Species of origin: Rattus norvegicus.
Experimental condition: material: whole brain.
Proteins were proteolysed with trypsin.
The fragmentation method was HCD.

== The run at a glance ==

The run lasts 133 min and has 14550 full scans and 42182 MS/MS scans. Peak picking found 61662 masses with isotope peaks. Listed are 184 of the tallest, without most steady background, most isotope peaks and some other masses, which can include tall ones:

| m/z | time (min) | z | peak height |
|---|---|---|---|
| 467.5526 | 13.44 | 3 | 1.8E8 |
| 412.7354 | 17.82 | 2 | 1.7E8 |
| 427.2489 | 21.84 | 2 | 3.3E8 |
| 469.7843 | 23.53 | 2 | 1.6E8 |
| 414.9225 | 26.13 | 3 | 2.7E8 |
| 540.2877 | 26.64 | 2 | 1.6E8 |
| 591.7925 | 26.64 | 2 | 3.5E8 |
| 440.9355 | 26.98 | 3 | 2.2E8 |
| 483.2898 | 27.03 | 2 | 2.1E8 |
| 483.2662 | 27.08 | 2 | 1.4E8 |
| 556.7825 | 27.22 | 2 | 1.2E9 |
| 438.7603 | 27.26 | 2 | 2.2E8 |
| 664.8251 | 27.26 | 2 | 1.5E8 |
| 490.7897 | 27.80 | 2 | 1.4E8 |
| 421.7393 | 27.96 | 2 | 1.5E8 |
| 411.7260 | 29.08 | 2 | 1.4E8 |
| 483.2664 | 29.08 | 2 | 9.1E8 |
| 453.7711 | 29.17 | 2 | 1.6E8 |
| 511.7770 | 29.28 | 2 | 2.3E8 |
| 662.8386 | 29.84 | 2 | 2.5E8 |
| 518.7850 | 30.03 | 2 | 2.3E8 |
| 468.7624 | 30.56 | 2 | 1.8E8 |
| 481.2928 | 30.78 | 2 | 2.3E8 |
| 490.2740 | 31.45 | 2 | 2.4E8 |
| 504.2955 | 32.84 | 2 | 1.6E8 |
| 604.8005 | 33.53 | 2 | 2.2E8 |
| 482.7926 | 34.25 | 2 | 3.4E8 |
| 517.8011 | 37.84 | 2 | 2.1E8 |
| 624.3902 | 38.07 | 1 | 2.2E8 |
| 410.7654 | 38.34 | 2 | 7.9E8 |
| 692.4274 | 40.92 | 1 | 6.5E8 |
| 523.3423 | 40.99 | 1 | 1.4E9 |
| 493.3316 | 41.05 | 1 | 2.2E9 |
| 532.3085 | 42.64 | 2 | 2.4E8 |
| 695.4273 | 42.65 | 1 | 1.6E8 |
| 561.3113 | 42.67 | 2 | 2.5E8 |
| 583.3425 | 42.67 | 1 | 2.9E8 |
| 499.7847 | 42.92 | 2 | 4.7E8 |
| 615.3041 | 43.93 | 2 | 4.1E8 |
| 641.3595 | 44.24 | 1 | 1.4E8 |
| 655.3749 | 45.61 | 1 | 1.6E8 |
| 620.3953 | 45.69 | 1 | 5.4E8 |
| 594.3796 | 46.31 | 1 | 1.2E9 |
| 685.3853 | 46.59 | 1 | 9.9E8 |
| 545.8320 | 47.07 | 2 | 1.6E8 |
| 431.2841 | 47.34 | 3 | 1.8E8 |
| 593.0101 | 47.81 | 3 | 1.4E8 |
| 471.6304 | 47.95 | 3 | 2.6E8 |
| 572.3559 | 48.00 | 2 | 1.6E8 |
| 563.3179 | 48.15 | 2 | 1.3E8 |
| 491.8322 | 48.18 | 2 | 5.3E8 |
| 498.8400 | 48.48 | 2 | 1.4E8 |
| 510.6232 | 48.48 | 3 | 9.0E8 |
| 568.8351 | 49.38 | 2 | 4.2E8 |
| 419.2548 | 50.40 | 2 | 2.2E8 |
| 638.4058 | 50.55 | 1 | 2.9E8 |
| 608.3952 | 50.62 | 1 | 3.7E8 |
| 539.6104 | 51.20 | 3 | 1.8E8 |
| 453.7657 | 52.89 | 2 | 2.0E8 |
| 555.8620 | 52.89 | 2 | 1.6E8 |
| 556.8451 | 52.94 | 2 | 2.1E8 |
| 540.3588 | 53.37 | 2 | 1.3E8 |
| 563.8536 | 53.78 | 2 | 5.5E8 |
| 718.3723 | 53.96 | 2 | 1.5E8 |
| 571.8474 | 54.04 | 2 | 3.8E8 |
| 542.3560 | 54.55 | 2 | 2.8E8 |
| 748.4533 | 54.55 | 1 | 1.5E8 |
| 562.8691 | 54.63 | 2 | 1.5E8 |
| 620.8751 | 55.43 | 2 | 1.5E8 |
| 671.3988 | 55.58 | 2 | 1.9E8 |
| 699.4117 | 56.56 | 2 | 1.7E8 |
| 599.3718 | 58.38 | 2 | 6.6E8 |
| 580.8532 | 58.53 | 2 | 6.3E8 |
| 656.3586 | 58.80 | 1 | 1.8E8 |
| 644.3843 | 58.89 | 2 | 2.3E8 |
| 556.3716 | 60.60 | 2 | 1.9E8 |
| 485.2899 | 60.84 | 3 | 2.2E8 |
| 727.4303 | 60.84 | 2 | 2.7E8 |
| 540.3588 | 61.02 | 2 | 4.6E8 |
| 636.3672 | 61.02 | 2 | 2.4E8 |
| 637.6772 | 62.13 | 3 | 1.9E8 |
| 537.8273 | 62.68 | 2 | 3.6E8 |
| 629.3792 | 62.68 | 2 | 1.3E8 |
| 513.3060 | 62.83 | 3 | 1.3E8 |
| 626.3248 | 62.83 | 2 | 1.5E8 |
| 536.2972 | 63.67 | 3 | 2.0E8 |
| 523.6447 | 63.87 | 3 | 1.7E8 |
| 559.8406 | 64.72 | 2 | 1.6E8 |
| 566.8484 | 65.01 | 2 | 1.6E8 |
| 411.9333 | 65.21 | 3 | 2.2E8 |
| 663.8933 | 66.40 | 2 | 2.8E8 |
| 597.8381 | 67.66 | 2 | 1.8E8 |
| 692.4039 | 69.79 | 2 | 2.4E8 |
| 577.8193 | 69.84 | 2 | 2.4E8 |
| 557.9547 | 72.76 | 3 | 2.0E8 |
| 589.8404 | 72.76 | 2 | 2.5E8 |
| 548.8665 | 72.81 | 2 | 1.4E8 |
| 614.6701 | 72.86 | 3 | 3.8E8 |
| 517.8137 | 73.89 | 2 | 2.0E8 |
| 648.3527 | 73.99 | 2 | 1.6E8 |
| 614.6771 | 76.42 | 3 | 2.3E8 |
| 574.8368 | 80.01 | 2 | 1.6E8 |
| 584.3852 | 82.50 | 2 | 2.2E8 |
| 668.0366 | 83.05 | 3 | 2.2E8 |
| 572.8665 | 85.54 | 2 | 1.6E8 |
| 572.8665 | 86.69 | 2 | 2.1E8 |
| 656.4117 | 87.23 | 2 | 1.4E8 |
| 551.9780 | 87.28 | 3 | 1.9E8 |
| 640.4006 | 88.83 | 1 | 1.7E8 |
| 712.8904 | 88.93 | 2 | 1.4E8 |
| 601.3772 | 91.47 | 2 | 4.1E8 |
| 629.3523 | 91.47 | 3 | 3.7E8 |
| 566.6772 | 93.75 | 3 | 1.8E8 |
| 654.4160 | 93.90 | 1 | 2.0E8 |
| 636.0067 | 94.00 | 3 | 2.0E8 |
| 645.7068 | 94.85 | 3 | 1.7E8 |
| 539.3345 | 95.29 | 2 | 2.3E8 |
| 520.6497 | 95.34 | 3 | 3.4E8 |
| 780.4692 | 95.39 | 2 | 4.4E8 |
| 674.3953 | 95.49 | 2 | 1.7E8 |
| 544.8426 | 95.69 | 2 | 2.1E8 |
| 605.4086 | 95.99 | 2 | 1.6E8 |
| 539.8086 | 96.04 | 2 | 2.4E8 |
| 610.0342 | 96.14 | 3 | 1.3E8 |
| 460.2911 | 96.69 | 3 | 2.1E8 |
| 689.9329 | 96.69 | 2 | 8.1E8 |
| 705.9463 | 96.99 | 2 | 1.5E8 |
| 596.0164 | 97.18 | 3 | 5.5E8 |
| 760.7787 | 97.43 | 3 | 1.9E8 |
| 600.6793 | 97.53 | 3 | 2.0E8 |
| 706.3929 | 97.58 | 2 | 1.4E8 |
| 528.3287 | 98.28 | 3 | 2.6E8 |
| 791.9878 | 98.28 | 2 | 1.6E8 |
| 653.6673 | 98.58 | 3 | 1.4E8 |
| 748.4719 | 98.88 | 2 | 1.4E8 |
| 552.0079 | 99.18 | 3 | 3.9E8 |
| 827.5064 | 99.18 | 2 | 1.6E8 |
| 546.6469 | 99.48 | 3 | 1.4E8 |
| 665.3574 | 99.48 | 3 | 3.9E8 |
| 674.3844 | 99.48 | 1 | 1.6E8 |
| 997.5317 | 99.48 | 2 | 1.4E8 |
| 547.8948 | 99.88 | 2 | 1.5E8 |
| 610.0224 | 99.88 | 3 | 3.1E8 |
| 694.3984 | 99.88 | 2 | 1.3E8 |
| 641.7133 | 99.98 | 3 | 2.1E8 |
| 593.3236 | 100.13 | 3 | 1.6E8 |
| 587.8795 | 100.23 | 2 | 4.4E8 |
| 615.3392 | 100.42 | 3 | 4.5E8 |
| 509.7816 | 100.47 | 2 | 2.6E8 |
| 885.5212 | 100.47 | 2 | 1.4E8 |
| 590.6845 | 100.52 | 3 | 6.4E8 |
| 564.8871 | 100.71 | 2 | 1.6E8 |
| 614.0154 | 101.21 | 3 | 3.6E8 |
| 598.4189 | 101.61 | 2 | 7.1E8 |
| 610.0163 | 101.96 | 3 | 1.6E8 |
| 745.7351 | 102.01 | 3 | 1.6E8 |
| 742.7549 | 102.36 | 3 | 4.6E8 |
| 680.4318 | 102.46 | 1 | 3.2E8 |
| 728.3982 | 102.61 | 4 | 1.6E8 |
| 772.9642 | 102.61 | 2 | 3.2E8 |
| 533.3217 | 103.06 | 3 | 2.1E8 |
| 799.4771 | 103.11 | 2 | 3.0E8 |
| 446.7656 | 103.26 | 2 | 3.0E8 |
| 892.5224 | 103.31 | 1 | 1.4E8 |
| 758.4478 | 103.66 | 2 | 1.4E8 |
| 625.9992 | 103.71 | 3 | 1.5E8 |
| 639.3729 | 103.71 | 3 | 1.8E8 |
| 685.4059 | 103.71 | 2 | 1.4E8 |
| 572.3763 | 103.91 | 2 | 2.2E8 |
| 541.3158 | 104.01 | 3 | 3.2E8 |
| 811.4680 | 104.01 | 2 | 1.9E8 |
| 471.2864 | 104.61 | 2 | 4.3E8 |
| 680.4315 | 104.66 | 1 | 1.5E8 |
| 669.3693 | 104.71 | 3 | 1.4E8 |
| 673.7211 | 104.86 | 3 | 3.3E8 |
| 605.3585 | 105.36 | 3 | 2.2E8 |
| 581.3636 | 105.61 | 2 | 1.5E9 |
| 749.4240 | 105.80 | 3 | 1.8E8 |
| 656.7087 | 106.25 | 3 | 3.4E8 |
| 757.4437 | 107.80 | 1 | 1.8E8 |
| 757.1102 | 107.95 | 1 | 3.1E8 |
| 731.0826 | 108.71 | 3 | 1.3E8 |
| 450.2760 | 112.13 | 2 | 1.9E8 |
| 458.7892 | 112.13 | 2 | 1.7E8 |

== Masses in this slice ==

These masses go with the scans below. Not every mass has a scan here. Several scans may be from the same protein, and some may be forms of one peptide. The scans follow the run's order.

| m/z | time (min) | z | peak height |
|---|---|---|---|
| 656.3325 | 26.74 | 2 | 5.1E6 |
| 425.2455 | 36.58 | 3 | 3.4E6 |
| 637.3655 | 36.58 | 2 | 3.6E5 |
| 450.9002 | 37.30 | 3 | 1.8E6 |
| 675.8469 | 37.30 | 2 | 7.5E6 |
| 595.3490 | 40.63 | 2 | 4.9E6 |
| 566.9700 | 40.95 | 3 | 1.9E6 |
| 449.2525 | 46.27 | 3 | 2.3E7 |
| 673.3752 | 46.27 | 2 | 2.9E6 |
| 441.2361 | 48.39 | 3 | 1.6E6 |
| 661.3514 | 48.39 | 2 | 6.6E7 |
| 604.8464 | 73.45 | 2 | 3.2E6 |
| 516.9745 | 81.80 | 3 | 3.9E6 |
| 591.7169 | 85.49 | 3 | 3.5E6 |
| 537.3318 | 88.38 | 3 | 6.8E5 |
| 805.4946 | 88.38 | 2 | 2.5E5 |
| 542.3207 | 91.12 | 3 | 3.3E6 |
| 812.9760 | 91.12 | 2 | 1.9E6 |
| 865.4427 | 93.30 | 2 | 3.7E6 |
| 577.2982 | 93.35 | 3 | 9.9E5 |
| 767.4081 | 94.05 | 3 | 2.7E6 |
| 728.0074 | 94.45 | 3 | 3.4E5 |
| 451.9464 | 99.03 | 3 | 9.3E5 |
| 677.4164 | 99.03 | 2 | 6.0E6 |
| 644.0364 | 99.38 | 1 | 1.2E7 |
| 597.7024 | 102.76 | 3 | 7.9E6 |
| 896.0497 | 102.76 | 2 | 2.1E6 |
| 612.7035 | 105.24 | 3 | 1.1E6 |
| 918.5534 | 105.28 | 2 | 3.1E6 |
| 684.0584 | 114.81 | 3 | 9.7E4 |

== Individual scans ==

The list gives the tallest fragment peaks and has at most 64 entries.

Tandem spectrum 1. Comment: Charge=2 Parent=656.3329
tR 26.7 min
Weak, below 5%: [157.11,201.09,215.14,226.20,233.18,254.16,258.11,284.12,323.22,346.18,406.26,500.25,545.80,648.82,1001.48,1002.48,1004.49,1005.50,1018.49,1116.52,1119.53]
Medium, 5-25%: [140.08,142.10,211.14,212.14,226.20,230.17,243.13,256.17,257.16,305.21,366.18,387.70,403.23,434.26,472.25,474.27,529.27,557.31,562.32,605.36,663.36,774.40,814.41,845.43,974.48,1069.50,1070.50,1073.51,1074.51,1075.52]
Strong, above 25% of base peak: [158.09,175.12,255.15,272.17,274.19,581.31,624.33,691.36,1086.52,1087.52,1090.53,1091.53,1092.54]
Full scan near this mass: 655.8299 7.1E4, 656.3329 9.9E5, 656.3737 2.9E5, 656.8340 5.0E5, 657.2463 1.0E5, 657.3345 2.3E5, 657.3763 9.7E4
Labelled peaks: 175.12 (y1), 274.19 (y2), 403.23 (y3), 474.27 (y4), 434.26 (b1), 562.32 (b2), 691.36 (b3), 157.11 (y1-H2O), 158.09 (y1-NH3), 257.16 (y2-NH3), 557.31 (y5-CH4SO), 814.41 (y7-CH4SO), 774.40 (b4-CH4SO), 845.43 (b5-CH4SO), 974.48 (b6-CH4SO), 1119.53 (b7-H2O), 406.26 (a1), 663.36 (a3), 624.33 (precursor-CH4SO^2+), 305.21 (whole tag)
Sequence: (tmtpro)-EQEM(ox)AEVR
Match confidence: secure
From: Lamin B2 (Lmnb2, D3ZLC1)

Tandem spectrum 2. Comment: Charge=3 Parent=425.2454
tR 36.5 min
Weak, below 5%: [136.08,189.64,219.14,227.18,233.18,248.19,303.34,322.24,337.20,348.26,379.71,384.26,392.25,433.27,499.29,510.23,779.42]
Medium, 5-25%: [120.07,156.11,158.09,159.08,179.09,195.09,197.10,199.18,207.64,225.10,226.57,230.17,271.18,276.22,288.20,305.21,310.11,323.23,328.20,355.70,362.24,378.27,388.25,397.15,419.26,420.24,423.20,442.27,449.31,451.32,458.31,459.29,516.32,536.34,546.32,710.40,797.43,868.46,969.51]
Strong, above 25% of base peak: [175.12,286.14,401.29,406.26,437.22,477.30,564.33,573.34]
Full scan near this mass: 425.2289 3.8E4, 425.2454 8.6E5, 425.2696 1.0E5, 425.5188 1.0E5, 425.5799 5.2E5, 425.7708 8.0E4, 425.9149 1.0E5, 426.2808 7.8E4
Labelled peaks: 175.12 (y1), 288.20 (y2), 401.29 (y3), 516.32 (y4), 573.34 (y5), 710.40 (y6), 355.70 (y6^2+), 797.43 (y7), 868.46 (y8), 406.26 (b1), 477.30 (b2), 564.33 (b3), 379.71 (b5^2+), 437.22 (b6^2+), 158.09 (y1-NH3), 271.18 (y2-NH3), 384.26 (y3-NH3), 499.29 (y4-NH3), 779.42 (y7-H2O), 459.29 (b2-H2O), 546.32 (b3-H2O), 378.27 (a1), 449.31 (a2), 536.34 (a3), 159.08 (internal AS), 195.09 (internal HG), 197.10 (internal SH-CO), 199.18 (internal LI-CO), 225.10 (internal SH), 227.18 (internal LI), 286.14 (internal GDL), 310.11 (internal HGD), 397.15 (internal SHGD), 423.20 (internal HGDL), 305.21 (whole tag)
Sequence: (tmtpro)-TASHGDLIR
Match confidence: secure
From: Seizure 6-like protein 2 (Sez6l2, A6I9J3)

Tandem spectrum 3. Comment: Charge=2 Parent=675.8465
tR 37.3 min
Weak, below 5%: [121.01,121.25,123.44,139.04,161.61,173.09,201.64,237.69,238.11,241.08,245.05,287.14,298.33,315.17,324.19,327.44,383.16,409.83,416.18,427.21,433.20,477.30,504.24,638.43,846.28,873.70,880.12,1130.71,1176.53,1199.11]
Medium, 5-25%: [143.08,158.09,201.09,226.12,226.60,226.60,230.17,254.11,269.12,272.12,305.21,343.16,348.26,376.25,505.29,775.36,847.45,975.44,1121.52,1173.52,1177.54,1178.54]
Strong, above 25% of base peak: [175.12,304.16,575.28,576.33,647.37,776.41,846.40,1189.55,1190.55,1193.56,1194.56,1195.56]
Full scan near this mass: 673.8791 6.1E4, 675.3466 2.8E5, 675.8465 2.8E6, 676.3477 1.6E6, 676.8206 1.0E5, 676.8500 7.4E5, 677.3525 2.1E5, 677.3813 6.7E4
Labelled peaks: 175.12 (y1), 304.16 (y2), 433.20 (y3), 504.24 (y4), 575.28 (y5), 775.36 (y7), 846.40 (y8), 975.44 (y9), 376.25 (b1), 505.29 (b2), 576.33 (b3), 647.37 (b4), 776.41 (b5), 847.45 (b6), 158.09 (y1-NH3), 287.14 (y2-NH3), 416.18 (y3-NH3), 348.26 (a1), 477.30 (a2), 143.08 (internal AA), 173.09 (internal EA-CO), 201.09 (internal EA), 254.11 (internal EAA-H2O), 272.12 (internal EAA), 343.16 (internal AAEA), 305.21 (whole tag)
Sequence: (tmtpro)-AEAAEAAEER
Match confidence: secure
From: Hamartin (Tsc1, Q9Z136)

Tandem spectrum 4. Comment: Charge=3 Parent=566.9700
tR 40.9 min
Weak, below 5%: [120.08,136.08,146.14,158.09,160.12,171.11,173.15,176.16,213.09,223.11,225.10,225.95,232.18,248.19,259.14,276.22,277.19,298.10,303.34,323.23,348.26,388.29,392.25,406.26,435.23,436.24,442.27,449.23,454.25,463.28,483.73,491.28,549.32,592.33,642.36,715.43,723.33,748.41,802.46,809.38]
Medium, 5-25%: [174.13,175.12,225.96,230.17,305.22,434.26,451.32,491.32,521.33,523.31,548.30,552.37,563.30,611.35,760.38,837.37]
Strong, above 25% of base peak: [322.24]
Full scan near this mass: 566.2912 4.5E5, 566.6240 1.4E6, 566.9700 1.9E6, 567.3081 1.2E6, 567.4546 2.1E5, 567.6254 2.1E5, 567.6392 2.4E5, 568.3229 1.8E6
Labelled peaks: 451.32 (y1), 552.37 (y2), 715.43 (y3), 802.46 (y4), 434.26 (b1), 491.28 (b2), 548.30 (b3), 760.38 (b5), 449.23 (b6^2+), 483.73 (b7-H2O^2+), 406.26 (a1), 463.28 (a2), 136.08 (immonium Y), 305.22 (whole tag)
Sequence: (tmtpro)-EGGPDHSYTK(tmtpro)
Match confidence: secure
From: Low-density lipoprotein receptor-related protein 4 (Lrp4, Q9QYP1)

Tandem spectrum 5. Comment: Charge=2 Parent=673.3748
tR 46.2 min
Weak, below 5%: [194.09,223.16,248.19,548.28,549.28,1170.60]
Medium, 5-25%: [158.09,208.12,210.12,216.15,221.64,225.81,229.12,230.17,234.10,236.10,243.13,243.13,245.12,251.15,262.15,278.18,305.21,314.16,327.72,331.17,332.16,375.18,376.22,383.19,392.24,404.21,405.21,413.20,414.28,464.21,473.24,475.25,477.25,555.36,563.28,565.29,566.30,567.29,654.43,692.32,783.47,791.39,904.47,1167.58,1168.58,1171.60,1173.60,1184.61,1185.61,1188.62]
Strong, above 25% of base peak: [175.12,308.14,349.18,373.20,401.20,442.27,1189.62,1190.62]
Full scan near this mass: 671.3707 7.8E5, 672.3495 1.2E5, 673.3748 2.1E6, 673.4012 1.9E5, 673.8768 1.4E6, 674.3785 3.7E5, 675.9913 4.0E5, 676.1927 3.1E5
Labelled peaks: 175.12 (y1), 262.15 (y2), 349.18 (y3), 464.21 (y4), 563.28 (y5), 692.32 (y6), 791.39 (y7), 904.47 (y8), 442.27 (b1), 555.36 (b2), 654.43 (b3), 783.47 (b4), 392.24 (b4^2+), 158.09 (y1-NH3), 245.12 (y2-NH3), 331.17 (y3-H2O), 332.16 (y3-NH3), 414.28 (a1), 305.21 (whole tag)
Sequence: (tmtpro)-HLVEVDSSR
Match confidence: secure
From: Lamin B2 (Lmnb2, D3ZLC1)

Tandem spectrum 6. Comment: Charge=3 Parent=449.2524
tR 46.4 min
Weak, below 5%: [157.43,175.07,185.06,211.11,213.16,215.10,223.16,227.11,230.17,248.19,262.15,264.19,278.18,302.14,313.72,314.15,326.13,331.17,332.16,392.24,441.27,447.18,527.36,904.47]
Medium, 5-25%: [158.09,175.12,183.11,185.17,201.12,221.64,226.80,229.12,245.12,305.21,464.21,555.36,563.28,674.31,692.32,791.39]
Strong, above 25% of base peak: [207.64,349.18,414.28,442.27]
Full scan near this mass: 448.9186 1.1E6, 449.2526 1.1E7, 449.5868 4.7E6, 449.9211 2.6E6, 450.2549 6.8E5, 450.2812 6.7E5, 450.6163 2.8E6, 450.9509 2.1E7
The same neutral mass as scan 5, in a different charge state and at about the same time. The peaks in common include that scan's y1, y2, y3, y4, y5, y6, y7 and y8.
Labelled peaks: 175.12 (y1), 262.15 (y2), 349.18 (y3), 464.21 (y4), 563.28 (y5), 692.32 (y6), 791.39 (y7), 904.47 (y8), 442.27 (b1), 221.64 (b1^2+), 555.36 (b2), 278.18 (b2^2+), 392.24 (b4^2+), 158.09 (y1-NH3), 245.12 (y2-NH3), 331.17 (y3-H2O), 332.16 (y3-NH3), 447.18 (y4-NH3), 674.31 (y6-H2O), 414.28 (a1), 527.36 (a2), 175.07 (internal SS), 185.17 (internal LV-CO), 201.12 (internal VE-CO), 211.11 (internal VE-H2O), 213.16 (internal LV), 215.10 (internal VD), 229.12 (internal VE), 302.14 (internal VDS), 441.27 (internal LVEV), 305.21 (whole tag)
Sequence: (tmtpro)-HLVEVDSSR
Match confidence: secure
From: Lamin B2 (Lmnb2, D3ZLC1)

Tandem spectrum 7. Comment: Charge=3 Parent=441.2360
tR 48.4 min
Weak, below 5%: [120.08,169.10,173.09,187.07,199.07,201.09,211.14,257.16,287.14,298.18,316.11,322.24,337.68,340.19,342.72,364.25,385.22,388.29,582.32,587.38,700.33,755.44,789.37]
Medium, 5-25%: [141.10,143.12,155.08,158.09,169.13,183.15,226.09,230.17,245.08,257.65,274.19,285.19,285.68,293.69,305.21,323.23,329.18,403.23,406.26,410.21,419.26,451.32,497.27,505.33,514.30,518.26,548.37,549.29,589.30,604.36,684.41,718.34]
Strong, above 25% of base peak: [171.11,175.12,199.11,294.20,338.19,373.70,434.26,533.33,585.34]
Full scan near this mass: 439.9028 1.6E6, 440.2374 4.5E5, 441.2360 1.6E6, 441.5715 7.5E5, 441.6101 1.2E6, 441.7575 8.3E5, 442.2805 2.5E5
Labelled peaks: 175.12 (y1), 274.19 (y2), 403.23 (y3), 518.26 (y4), 589.30 (y5), 718.34 (y6), 789.37 (y7), 434.26 (b1), 533.33 (b2), 604.36 (b3), 158.09 (y1-NH3), 257.16 (y2-NH3), 385.22 (y3-H2O), 700.33 (y6-H2O), 406.26 (a1), 505.33 (a2), 316.11 (internal EAD), 305.21 (whole tag)
Sequence: (tmtpro)-EVAEADEVR
Match confidence: secure
From: Plectin (Plec, P30427)

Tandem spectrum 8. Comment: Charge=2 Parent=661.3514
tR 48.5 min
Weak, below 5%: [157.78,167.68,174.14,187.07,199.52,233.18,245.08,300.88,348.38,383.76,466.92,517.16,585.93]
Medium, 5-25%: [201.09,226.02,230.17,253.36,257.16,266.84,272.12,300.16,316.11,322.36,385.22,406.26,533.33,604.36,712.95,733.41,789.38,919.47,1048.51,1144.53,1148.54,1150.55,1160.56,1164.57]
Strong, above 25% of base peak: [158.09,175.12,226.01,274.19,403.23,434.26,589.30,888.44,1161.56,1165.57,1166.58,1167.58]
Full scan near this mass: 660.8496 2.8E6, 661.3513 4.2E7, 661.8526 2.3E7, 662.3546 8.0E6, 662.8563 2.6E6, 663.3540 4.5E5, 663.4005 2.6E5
Same neutral mass as scan 7, in a different charge state and at about the same time. Shared peaks include that scan's b1, b2, b3, y1, y2, y3, y5 and y7.
Labelled peaks: 175.12 (y1), 274.19 (y2), 403.23 (y3), 589.30 (y5), 789.38 (y7), 888.44 (y8), 434.26 (b1), 533.33 (b2), 604.36 (b3), 733.41 (b4), 919.47 (b6), 1048.51 (b7), 158.09 (y1-NH3), 257.16 (y2-NH3), 385.22 (y3-H2O), 406.26 (a1), 187.07 (internal AD), 201.09 (internal AE), 245.08 (internal DE), 272.12 (internal AEA), 300.16 (internal VAE), 316.11 (internal EAD)
Sequence: (tmtpro)-EVAEADEVR
Match confidence: secure
From: Plectin (Plec, P30427)

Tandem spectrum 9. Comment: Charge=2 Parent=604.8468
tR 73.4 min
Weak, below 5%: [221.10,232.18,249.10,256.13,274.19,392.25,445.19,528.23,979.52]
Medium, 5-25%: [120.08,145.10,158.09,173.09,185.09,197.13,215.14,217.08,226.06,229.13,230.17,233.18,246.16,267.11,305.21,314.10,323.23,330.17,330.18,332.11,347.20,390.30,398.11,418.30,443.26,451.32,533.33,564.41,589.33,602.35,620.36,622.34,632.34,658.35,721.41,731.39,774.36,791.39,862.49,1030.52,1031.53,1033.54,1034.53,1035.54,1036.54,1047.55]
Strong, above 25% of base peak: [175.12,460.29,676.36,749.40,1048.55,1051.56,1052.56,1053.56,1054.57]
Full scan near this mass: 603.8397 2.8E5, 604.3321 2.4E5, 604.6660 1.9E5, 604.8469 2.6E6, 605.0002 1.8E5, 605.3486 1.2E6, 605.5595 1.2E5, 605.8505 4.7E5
Labelled peaks: 175.12 (y1), 246.16 (y2), 347.20 (y3), 460.29 (y4), 589.33 (y5), 676.36 (y6), 791.39 (y7), 418.30 (b1), 533.33 (b2), 620.36 (b3), 749.40 (b4), 862.49 (b5), 158.09 (y1-NH3), 229.13 (y2-NH3), 330.18 (y3-NH3), 443.26 (y4-NH3), 658.35 (y6-H2O), 774.36 (y7-NH3), 602.35 (b3-H2O), 731.39 (b4-H2O), 390.30 (a1), 721.41 (a4), 145.10 (internal TA-CO), 173.09 (internal TA), 197.13 (internal LT-H2O), 215.14 (internal LT), 217.08 (internal SE), 314.10 (internal DSE-H2O), 330.17 (internal SEL), 332.11 (internal DSE), 445.19 (internal DSEL), 305.21 (whole tag)
Sequence: (tmtpro)-LDSELTAR
Match confidence: secure
From: Protein diaphanous homolog 1 (Diaph1, F1M775)

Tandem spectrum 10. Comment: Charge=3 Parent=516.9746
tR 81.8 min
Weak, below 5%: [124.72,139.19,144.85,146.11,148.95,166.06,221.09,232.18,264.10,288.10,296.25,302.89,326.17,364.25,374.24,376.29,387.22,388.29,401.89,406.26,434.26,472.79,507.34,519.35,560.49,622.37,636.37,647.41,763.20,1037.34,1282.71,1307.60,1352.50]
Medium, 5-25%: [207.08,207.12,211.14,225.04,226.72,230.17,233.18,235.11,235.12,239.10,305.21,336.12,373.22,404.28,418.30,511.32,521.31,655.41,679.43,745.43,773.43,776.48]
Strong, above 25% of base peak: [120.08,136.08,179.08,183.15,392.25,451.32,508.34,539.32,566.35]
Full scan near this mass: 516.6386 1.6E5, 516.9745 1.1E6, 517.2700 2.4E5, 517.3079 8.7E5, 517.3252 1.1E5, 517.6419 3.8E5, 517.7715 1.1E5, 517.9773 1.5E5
Labelled peaks: 451.32 (y1), 566.35 (y2), 679.43 (y3), 776.48 (y4), 392.25 (b1), 539.32 (b2), 636.37 (b3), 773.43 (b4), 387.22 (b4^2+), 521.31 (b2-H2O), 364.25 (a1), 511.32 (a2), 745.43 (a4), 183.15 (internal PI-CO), 207.12 (internal PH-CO), 211.14 (internal PI), 235.12 (internal PH), 326.17 (internal PID), 120.08 (immonium F), 305.21 (whole tag)
Sequence: (tmtpro)-SFPHPIDK(tmtpro)
Match confidence: secure
From: Son of sevenless homolog 1 (Drosophila) (Sos1, A6H9Q3)

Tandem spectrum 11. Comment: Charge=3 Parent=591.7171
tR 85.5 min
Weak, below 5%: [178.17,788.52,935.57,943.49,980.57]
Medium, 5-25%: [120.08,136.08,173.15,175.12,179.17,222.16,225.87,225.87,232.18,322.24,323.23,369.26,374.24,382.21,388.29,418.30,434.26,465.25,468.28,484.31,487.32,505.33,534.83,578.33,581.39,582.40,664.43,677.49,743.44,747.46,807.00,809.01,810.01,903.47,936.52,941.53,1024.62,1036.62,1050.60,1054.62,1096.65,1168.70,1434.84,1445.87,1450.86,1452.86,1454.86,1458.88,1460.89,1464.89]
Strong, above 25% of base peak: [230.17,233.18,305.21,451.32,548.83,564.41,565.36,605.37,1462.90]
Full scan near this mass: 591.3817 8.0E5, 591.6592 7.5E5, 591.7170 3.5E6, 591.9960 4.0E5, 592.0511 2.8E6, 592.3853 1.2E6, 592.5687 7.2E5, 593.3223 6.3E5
Labelled peaks: 451.32 (y1), 564.41 (y2), 677.49 (y3), 935.57 (y5), 1036.62 (y6), 369.26 (b1^2+), 484.31 (b3^2+), 1096.65 (b4), 548.83 (b4^2+), 605.37 (b5^2+), 788.52 (y4-H2O), 305.21 (whole tag)
Sequence: (tmtpro)-K(tmtpro)TEELLK(tmtpro)
Match confidence: secure
From: Hamartin (Tsc1, Q9Z136)

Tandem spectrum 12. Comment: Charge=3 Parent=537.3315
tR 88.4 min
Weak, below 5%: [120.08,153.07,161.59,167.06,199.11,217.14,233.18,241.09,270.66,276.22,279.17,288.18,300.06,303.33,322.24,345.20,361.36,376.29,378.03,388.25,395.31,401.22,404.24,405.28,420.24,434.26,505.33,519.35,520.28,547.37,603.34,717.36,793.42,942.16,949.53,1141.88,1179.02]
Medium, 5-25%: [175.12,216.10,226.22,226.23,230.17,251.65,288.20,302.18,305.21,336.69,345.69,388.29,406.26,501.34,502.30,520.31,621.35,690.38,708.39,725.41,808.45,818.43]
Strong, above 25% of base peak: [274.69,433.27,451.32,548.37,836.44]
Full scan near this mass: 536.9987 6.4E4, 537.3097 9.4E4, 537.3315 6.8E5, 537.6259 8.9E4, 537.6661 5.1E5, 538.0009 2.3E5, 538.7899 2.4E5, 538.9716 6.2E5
Labelled peaks: 451.32 (y1), 548.37 (y2), 274.69 (y2^2+), 433.27 (b1), 520.31 (b2), 621.35 (b3), 708.39 (b4), 836.44 (b5), 949.53 (b6), 502.30 (b2-H2O), 603.34 (b3-H2O), 690.38 (b4-H2O), 818.43 (b5-H2O), 405.28 (a1), 808.45 (a5), 216.10 (internal SQ), 305.21 (whole tag)
Sequence: (tmtpro)-QSTSQLIPK(tmtpro)
Match confidence: secure
From: Son of sevenless homolog 1 (Drosophila) (Sos1, A6H9Q3)

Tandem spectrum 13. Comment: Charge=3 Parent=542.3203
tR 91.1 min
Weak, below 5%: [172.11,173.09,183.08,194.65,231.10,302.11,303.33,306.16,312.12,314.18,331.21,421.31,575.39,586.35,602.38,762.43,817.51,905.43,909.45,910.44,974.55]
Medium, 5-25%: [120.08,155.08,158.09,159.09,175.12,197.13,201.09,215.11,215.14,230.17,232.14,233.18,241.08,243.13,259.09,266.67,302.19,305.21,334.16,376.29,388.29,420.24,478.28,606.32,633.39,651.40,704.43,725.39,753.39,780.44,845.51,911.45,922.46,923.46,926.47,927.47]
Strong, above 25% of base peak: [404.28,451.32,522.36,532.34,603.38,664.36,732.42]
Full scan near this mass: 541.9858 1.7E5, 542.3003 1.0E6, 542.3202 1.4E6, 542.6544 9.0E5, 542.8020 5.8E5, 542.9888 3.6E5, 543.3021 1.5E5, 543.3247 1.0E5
Labelled peaks: 451.32 (y1), 522.36 (y2), 651.40 (y3), 780.44 (y4), 404.28 (b1), 532.34 (b2), 603.38 (b3), 732.42 (b4), 845.51 (b5), 974.55 (b6), 633.39 (y3-H2O), 762.43 (y4-H2O), 586.35 (b3-NH3), 376.29 (a1), 575.39 (a3), 704.43 (a4), 817.51 (a5), 173.09 (internal AE-CO), 183.08 (internal AE-H2O), 201.09 (internal AE), 215.14 (internal EL-CO), 231.10 (internal EE-CO), 241.08 (internal EE-H2O), 243.13 (internal EL), 259.09 (internal EE), 305.21 (whole tag)
Sequence: (tmtpro)-VQAELEEAK(tmtpro)
Match confidence: secure
From: Lamin B2 (Lmnb2, D3ZLC1)

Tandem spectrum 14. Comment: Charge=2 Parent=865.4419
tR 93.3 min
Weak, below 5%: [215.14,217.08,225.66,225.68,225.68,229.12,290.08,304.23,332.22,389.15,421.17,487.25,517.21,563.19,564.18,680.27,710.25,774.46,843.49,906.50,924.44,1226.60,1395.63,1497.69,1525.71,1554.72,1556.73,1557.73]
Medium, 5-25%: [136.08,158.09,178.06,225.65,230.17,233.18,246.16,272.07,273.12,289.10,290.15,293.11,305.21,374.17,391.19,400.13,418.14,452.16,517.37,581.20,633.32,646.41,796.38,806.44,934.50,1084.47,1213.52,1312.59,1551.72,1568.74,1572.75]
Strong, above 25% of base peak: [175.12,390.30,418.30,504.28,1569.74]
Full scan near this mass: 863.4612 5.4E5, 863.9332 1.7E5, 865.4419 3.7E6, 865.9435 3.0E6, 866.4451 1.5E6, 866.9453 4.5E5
Labelled peaks: 175.12 (y1), 290.15 (y2), 391.19 (y3), 504.28 (y4), 633.32 (y5), 796.38 (y6), 924.44 (y7), 1084.47 (y8), 1213.52 (y9), 1312.59 (y10), 418.30 (b1), 517.37 (b2), 646.41 (b3), 806.44 (b4), 934.50 (b5), 1226.60 (b7), 158.09 (y1-NH3), 273.12 (y2-NH3), 374.17 (y3-NH3), 487.25 (y4-NH3), 390.30 (a1), 906.50 (a5), 215.14 (internal LT), 217.08 (internal TD), 229.12 (internal VE), 272.07 (internal EC(cam)-H2O), 289.10 (internal C(cam)Q), 290.08 (internal EC(cam)), 293.11 (internal YE), 389.15 (internal VEC(cam)), 400.13 (internal EC(cam)Q-H2O), 418.14 (internal EC(cam)Q), 421.17 (internal QYE), 452.16 (internal C(cam)QY), 517.21 (internal VEC(cam)Q), 581.20 (internal EC(cam)QY), 136.08 (immonium Y), 305.21 (whole tag)
Sequence: (tmtpro)-LVEC(cam)QYELTDR
Match confidence: secure
From: ARF GTPase-activating protein GIT1 (Git1, Q9Z272)

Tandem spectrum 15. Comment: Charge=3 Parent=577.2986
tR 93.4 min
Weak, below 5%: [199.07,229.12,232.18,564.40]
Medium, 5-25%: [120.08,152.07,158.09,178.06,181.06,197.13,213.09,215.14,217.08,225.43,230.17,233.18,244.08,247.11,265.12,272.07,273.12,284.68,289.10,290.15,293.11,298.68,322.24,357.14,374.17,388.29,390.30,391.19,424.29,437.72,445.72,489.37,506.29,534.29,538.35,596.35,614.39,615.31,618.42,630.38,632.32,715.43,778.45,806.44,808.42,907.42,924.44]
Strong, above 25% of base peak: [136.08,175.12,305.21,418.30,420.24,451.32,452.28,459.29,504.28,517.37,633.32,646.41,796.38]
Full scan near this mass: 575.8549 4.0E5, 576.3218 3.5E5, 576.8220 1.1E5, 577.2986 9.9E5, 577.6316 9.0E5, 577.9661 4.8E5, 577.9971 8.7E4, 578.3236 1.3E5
The same neutral mass as scan 14, in a different charge state and at about the same time. Shared peaks include scan 14's b4, y1, y2, y3, y4, y5, y6 and y7.
Labelled peaks: 175.12 (y1), 290.15 (y2), 391.19 (y3), 504.28 (y4), 633.32 (y5), 796.38 (y6), 924.44 (y7), 418.30 (b1), 517.37 (b2), 646.41 (b3), 806.44 (b4), 158.09 (y1-NH3), 273.12 (y2-NH3), 374.17 (y3-NH3), 615.31 (y5-H2O), 907.42 (y7-NH3), 390.30 (a1), 489.37 (a2), 618.42 (a3), 778.45 (a4), 197.13 (internal LT-H2O), 199.07 (internal TD-H2O), 215.14 (internal LT), 217.08 (internal TD), 229.12 (internal VE), 265.12 (internal YE-CO), 289.10 (internal C(cam)Q), 293.11 (internal YE), 136.08 (immonium Y), 305.21 (whole tag)
Sequence: (tmtpro)-LVEC(cam)QYELTDR
Match confidence: secure
From: ARF GTPase-activating protein GIT1 (Git1, Q9Z272)

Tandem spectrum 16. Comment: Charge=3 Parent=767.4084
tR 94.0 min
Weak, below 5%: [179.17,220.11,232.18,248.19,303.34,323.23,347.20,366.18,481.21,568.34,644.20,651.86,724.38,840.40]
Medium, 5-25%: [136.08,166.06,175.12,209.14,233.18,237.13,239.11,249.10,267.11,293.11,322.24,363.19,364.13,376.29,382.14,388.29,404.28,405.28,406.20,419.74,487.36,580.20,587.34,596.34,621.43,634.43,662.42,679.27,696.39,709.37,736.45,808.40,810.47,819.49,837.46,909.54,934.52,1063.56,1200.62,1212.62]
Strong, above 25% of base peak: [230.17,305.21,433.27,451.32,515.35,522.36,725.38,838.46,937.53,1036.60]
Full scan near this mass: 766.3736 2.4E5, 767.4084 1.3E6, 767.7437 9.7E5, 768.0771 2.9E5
Labelled peaks: 451.32 (y1), 522.36 (y2), 621.43 (y3), 736.45 (y4), 433.27 (b1), 596.34 (b2), 725.38 (b3), 838.46 (b4), 937.53 (b5), 1036.60 (b6), 587.34 (b7^2+), 651.86 (b8^2+), 709.37 (b9^2+), 840.40 (b11^2+), 819.49 (y5-CH4SO), 934.52 (y6-CH4SO), 1063.56 (y7-CH4SO), 1200.62 (y8-CH4SO), 405.28 (a1), 568.34 (a2), 810.47 (a4), 909.54 (a5), 209.14 (internal VH-CO), 237.13 (internal VH), 239.11 (internal HE-CO), 249.10 (internal HE-H2O), 267.11 (internal HE), 293.11 (internal YE), 364.13 (internal HED-H2O), 366.18 (internal VHE), 382.14 (internal HED), 406.20 (internal YEL), 481.21 (internal VHED), 136.08 (immonium Y), 305.21 (whole tag)
Sequence: (tmtpro)-QYELVVHEDM(ox)DVAK(tmtpro)
Match confidence: secure
From: NADPH--cytochrome P450 reductase (Por, P00388)

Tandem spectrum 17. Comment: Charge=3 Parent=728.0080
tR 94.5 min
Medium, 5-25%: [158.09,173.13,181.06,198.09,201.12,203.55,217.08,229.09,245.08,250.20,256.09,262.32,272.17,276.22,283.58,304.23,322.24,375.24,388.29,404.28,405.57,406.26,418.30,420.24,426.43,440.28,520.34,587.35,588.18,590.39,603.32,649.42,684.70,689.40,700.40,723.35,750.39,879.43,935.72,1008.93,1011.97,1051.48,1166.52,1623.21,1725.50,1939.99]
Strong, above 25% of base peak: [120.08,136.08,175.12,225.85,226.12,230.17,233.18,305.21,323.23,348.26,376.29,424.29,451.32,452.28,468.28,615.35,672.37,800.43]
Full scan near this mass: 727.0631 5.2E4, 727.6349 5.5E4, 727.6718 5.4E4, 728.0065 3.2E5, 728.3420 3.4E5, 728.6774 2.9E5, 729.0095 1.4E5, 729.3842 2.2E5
Labelled peaks: 175.12 (y1), 375.24 (y3), 603.32 (y5), 750.39 (y6), 879.43 (y7), 1051.48 (y9), 452.28 (b1), 615.35 (b2), 672.37 (b3), 800.43 (b4), 158.09 (y1-NH3), 424.29 (a1), 587.35 (a2), 120.08 (immonium F), 136.08 (immonium Y), 305.21 (whole tag)
Sequence: (tmtpro)-FYGQSEDGDEFNNSIR
Match confidence: secure
From: Dedicator of cytokinesis 5 (Dock5, A0A8I5ZK89)

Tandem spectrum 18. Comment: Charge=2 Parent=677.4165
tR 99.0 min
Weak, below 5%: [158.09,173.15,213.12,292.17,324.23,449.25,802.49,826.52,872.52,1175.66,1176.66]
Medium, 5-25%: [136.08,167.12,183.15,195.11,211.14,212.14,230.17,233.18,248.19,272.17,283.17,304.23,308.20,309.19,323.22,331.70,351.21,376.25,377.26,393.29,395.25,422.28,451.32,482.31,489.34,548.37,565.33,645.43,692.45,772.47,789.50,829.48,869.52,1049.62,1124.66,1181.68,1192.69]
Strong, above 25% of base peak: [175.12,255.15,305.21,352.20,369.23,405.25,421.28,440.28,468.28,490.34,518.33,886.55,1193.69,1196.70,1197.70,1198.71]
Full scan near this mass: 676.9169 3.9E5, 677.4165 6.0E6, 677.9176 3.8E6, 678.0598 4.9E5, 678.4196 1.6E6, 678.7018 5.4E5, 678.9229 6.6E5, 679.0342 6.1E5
Labelled peaks: 175.12 (y1), 272.17 (y2), 369.23 (y3), 482.31 (y4), 692.45 (y6), 789.50 (y7), 395.25 (y7^2+), 886.55 (y8), 468.28 (b1), 565.33 (b2), 872.52 (b5), 158.09 (y1-NH3), 255.15 (y2-NH3), 351.21 (y3-H2O), 352.20 (y3-NH3), 772.47 (y7-NH3), 869.52 (y8-NH3), 440.28 (a1), 167.12 (internal PP-CO), 183.15 (internal PL-CO), 195.11 (internal PP), 211.14 (internal PL), 292.17 (internal PPP), 308.20 (internal PPL), 324.23 (internal PLI), 405.25 (internal PPPL), 421.28 (internal PPLI), 518.33 (internal PPPLI), 136.08 (immonium Y), 305.21 (whole tag)
Sequence: (tmtpro)-YPPPLIPPR
Match confidence: secure
From: Beta-adrenergic receptor kinase 1 (Grk2, P26817) (or a close relative)

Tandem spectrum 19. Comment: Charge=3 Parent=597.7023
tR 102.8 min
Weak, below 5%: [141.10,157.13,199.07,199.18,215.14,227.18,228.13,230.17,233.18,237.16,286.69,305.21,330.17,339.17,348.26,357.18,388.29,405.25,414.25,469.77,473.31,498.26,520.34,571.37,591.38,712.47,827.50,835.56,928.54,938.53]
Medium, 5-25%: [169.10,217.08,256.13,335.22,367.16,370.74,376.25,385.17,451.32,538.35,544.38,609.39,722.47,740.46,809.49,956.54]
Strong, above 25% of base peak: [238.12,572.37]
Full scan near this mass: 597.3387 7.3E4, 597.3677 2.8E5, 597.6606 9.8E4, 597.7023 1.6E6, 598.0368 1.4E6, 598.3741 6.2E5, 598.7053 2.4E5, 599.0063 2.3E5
Labelled peaks: 451.32 (y1), 538.35 (y2), 609.39 (y3), 722.47 (y4), 835.56 (y5), 376.25 (b1), 473.31 (b2), 572.37 (b3), 740.46 (b5), 827.50 (b6), 956.54 (b7), 520.34 (y2-H2O), 591.38 (y3-H2O), 809.49 (b6-H2O), 938.53 (b7-H2O), 348.26 (a1), 544.38 (a3), 712.47 (a5), 928.54 (a7), 141.10 (internal PA-CO), 169.10 (internal PA), 199.07 (internal SE-H2O), 199.18 (internal LL-CO), 217.08 (internal SE), 227.18 (internal LL), 238.12 (internal PAS-H2O), 256.13 (internal PAS), 330.17 (internal SEL), 385.17 (internal PASE), 498.26 (internal PASEL), 305.21 (whole tag)
Sequence: (tmtpro)-APVPASELLASK(tmtpro)
Match confidence: secure
From: Plectin (Plec, P30427)

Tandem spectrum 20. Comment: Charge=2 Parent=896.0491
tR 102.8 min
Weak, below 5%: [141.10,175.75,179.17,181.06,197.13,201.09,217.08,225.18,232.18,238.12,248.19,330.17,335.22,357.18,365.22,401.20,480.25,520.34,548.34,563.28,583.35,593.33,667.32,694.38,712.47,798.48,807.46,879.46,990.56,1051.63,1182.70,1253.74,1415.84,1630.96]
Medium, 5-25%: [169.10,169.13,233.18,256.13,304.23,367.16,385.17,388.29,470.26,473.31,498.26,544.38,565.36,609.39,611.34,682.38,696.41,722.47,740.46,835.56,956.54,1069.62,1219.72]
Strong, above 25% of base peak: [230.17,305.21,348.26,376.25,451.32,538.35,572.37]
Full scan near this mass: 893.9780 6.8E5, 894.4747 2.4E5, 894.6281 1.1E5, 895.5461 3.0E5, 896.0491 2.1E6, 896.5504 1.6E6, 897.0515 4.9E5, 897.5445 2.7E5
Same neutral mass as scan 19, at another charge and at about the same time. Recurring here: that scan's b3, b5, b7, y1, y2, y3, y4 and y5.
Labelled peaks: 451.32 (y1), 538.35 (y2), 609.39 (y3), 722.47 (y4), 835.56 (y5), 1051.63 (y7), 1219.72 (y9), 1415.84 (y11), 376.25 (b1), 473.31 (b2), 572.37 (b3), 740.46 (b5), 956.54 (b7), 1069.62 (b8), 1182.70 (b9), 1253.74 (b10), 520.34 (y2-H2O), 348.26 (a1), 544.38 (a3), 712.47 (a5), 141.10 (internal PA-CO), 169.10 (internal PA), 169.13 (internal PV-CO), 197.13 (internal PV), 217.08 (internal SE), 238.12 (internal PAS-H2O), 256.13 (internal PAS), 330.17 (internal SEL), 365.22 (internal PVPA), 385.17 (internal PASE), 401.20 (internal ASEL), 498.26 (internal PASEL), 611.34 (internal PASELL), 305.21 (whole tag)
Sequence: (tmtpro)-APVPASELLASK(tmtpro)
Match confidence: secure
From: Plectin (Plec, P30427)

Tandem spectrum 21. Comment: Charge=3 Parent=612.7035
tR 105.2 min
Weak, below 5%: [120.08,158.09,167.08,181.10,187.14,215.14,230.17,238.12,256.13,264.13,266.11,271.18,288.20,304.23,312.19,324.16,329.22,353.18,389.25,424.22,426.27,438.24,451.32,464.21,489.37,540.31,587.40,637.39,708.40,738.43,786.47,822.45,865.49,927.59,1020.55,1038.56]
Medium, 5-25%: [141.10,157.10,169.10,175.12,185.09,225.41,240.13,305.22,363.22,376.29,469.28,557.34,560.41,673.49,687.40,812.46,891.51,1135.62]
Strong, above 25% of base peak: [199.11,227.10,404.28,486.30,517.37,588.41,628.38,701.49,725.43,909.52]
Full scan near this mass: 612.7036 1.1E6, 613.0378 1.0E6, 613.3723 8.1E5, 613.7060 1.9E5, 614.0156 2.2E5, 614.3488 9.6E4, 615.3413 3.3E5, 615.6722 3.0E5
Labelled peaks: 175.12 (y1), 288.20 (y2), 389.25 (y3), 486.30 (y4), 557.34 (y5), 628.38 (y6), 725.43 (y7), 363.22 (y7^2+), 812.46 (y8), 909.52 (y9), 1038.56 (y10), 1135.62 (y11), 404.28 (b1), 517.37 (b2), 588.41 (b3), 701.49 (b4), 927.59 (b6), 158.09 (y1-NH3), 271.18 (y2-NH3), 469.28 (y4-NH3), 540.31 (y5-NH3), 708.40 (y7-NH3), 891.51 (y9-H2O), 1020.55 (y10-H2O), 376.29 (a1), 489.37 (a2), 560.41 (a3), 673.49 (a4), 141.10 (internal PA-CO), 157.10 (internal PS-CO), 167.08 (internal PS-H2O), 169.10 (internal PA), 181.10 (internal PT-H2O), 185.09 (internal PS), 187.14 (internal TL-CO), 199.11 (internal PT), 215.14 (internal TL), 227.10 (internal PE), 238.12 (internal SPA-H2O), 240.13 (internal PAA), 256.13 (internal SPA), 312.19 (internal PTL), 324.16 (internal PEP), 353.18 (internal PSPA), 424.22 (internal PSPAA), 438.24 (internal PAAPT), 305.22 (whole tag)
Sequence: (tmtpro)-VLALPEPSPAAPTLR
Match confidence: secure
From: Plectin (Plec, P30427)

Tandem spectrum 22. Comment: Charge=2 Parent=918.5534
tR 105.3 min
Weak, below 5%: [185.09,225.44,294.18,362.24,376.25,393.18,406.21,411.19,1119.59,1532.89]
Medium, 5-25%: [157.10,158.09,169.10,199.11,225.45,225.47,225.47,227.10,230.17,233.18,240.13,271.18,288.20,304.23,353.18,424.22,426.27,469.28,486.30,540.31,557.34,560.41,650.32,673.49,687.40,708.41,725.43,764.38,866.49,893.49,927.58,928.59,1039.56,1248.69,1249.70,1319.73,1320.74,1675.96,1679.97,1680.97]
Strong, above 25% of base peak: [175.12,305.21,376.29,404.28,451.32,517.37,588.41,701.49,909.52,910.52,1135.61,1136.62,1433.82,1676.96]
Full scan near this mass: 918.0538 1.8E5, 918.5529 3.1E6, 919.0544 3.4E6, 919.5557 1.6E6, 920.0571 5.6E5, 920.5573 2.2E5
Same neutral mass as scan 21, in a different charge state and at about the same time. Shared peaks include that scan's b6, y1, y2, y4, y5, y7, y9 and y11.
Labelled peaks: 175.12 (y1), 288.20 (y2), 486.30 (y4), 557.34 (y5), 725.43 (y7), 909.52 (y9), 1135.61 (y11), 1248.69 (y12), 1319.73 (y13), 404.28 (b1), 517.37 (b2), 588.41 (b3), 701.49 (b4), 927.58 (b6), 158.09 (y1-NH3), 271.18 (y2-NH3), 469.28 (y4-NH3), 540.31 (y5-NH3), 708.41 (y7-NH3), 376.29 (a1), 560.41 (a3), 673.49 (a4), 157.10 (internal PS-CO), 169.10 (internal PA), 185.09 (internal PS), 199.11 (internal PT), 227.10 (internal PE), 240.13 (internal PAA), 353.18 (internal PSPA), 411.19 (internal PEPS), 424.22 (internal PSPAA), 305.21 (whole tag)
Sequence: (tmtpro)-VLALPEPSPAAPTLR
Match confidence: secure
From: Plectin (Plec, P30427)

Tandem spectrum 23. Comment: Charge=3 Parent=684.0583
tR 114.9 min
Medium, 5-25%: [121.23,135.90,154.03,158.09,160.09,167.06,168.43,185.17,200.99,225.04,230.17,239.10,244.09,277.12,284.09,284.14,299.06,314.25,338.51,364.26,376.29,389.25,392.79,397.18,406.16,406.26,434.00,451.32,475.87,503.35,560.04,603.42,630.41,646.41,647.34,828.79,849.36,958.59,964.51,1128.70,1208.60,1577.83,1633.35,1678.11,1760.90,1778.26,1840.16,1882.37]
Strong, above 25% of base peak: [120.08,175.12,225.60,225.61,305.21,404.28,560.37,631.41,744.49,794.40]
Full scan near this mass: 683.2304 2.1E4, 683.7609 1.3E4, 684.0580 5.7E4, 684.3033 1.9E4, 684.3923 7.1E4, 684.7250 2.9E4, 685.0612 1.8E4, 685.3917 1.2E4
Labelled peaks: 175.12 (y1), 389.25 (y3), 647.34 (y5), 794.40 (y6), 964.51 (y8), 404.28 (b1), 503.35 (b2), 560.37 (b3), 631.41 (b4), 744.49 (b5), 958.59 (b7), 158.09 (y1-NH3), 376.29 (a1), 603.42 (a4), 244.09 (internal DQ), 277.12 (internal FE), 406.16 (internal FEE), 120.08 (immonium F), 305.21 (whole tag)
Sequence: (tmtpro)-VVGALVDQGIFEELTR
Match confidence: secure
From: TBC1 domain family member 9B (Tbc1d9b, F1LRL4)

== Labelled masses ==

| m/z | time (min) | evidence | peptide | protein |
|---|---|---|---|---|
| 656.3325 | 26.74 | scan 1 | (tmtpro)-EQEM(ox)AEVR | Lmnb2 |
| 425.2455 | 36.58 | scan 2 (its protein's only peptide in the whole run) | (tmtpro)-TASHGDLIR | Sez6l2 (rests on one peptide) |
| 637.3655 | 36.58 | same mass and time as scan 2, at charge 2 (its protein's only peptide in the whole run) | (tmtpro)-TASHGDLIR | Sez6l2 (rests on one peptide) |
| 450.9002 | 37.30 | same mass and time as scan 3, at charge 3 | (tmtpro)-AEAAEAAEER | Tsc1 |
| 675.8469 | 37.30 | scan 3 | (tmtpro)-AEAAEAAEER | Tsc1 |
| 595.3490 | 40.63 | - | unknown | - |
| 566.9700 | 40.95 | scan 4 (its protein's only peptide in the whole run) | (tmtpro)-EGGPDHSYTK(tmtpro) | Lrp4 (rests on one peptide) |
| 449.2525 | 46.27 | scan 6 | (tmtpro)-HLVEVDSSR | Lmnb2 |
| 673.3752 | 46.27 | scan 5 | (tmtpro)-HLVEVDSSR | Lmnb2 |
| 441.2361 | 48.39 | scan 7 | (tmtpro)-EVAEADEVR | Plec |
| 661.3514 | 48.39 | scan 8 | (tmtpro)-EVAEADEVR | Plec |
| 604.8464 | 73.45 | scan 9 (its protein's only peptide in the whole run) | (tmtpro)-LDSELTAR | Diaph1 (rests on one peptide) |
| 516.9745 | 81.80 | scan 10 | (tmtpro)-SFPHPIDK(tmtpro) | Sos1 |
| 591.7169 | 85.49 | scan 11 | (tmtpro)-K(tmtpro)TEELLK(tmtpro) | Tsc1 |
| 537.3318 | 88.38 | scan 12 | (tmtpro)-QSTSQLIPK(tmtpro) | Sos1 |
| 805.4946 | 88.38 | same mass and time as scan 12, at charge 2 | (tmtpro)-QSTSQLIPK(tmtpro) | Sos1 |
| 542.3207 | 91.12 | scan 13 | (tmtpro)-VQAELEEAK(tmtpro) | Lmnb2 |
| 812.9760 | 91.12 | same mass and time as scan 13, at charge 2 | (tmtpro)-VQAELEEAK(tmtpro) | Lmnb2 |
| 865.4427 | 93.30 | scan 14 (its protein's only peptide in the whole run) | (tmtpro)-LVEC(cam)QYELTDR | Git1 (rests on one peptide) |
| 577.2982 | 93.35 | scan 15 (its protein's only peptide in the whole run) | (tmtpro)-LVEC(cam)QYELTDR | Git1 (rests on one peptide) |
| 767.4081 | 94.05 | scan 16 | (tmtpro)-QYELVVHEDM(ox)DVAK(tmtpro) | Por |
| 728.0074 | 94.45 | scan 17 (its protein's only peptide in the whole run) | (tmtpro)-FYGQSEDGDEFNNSIR | Dock5 (rests on one peptide) |
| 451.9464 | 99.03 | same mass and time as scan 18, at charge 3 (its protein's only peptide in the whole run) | (tmtpro)-YPPPLIPPR | Grk2 (or a close relative) (rests on one peptide) |
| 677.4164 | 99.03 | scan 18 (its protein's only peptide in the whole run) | (tmtpro)-YPPPLIPPR | Grk2 (or a close relative) (rests on one peptide) |
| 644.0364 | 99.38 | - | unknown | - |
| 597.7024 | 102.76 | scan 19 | (tmtpro)-APVPASELLASK(tmtpro) | Plec |
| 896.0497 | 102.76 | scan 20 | (tmtpro)-APVPASELLASK(tmtpro) | Plec |
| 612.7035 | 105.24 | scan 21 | (tmtpro)-VLALPEPSPAAPTLR | Plec |
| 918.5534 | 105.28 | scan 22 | (tmtpro)-VLALPEPSPAAPTLR | Plec |
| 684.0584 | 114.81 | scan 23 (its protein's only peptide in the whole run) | (tmtpro)-VVGALVDQGIFEELTR | Tbc1d9b (rests on one peptide) |

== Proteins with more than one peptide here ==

- Scans 1, 5, 6 and 13: 3 peptides of Lamin B2 (Lmnb2, D3ZLC1). These scans cover residues 120-128, 236-244 and 353-360 of its 640 residues.
- Scans 3 and 11: 2 peptides of Hamartin (Tsc1, Q9Z136). These scans cover residues 623-629 and 983-992 of its 1163 residues.
- Scans 7, 8, 19, 20, 21 and 22: 3 peptides of Plectin (Plec, P30427). These scans cover residues 1190-1204, 3149-3157 and 3450-3461 of its 4687 residues.
- Scans 10 and 12: 2 peptides of Son of sevenless homolog 1 (Drosophila) (Sos1, A6H9Q3). These scans cover residues 77-84 and 1282-1290 of its 1319 residues.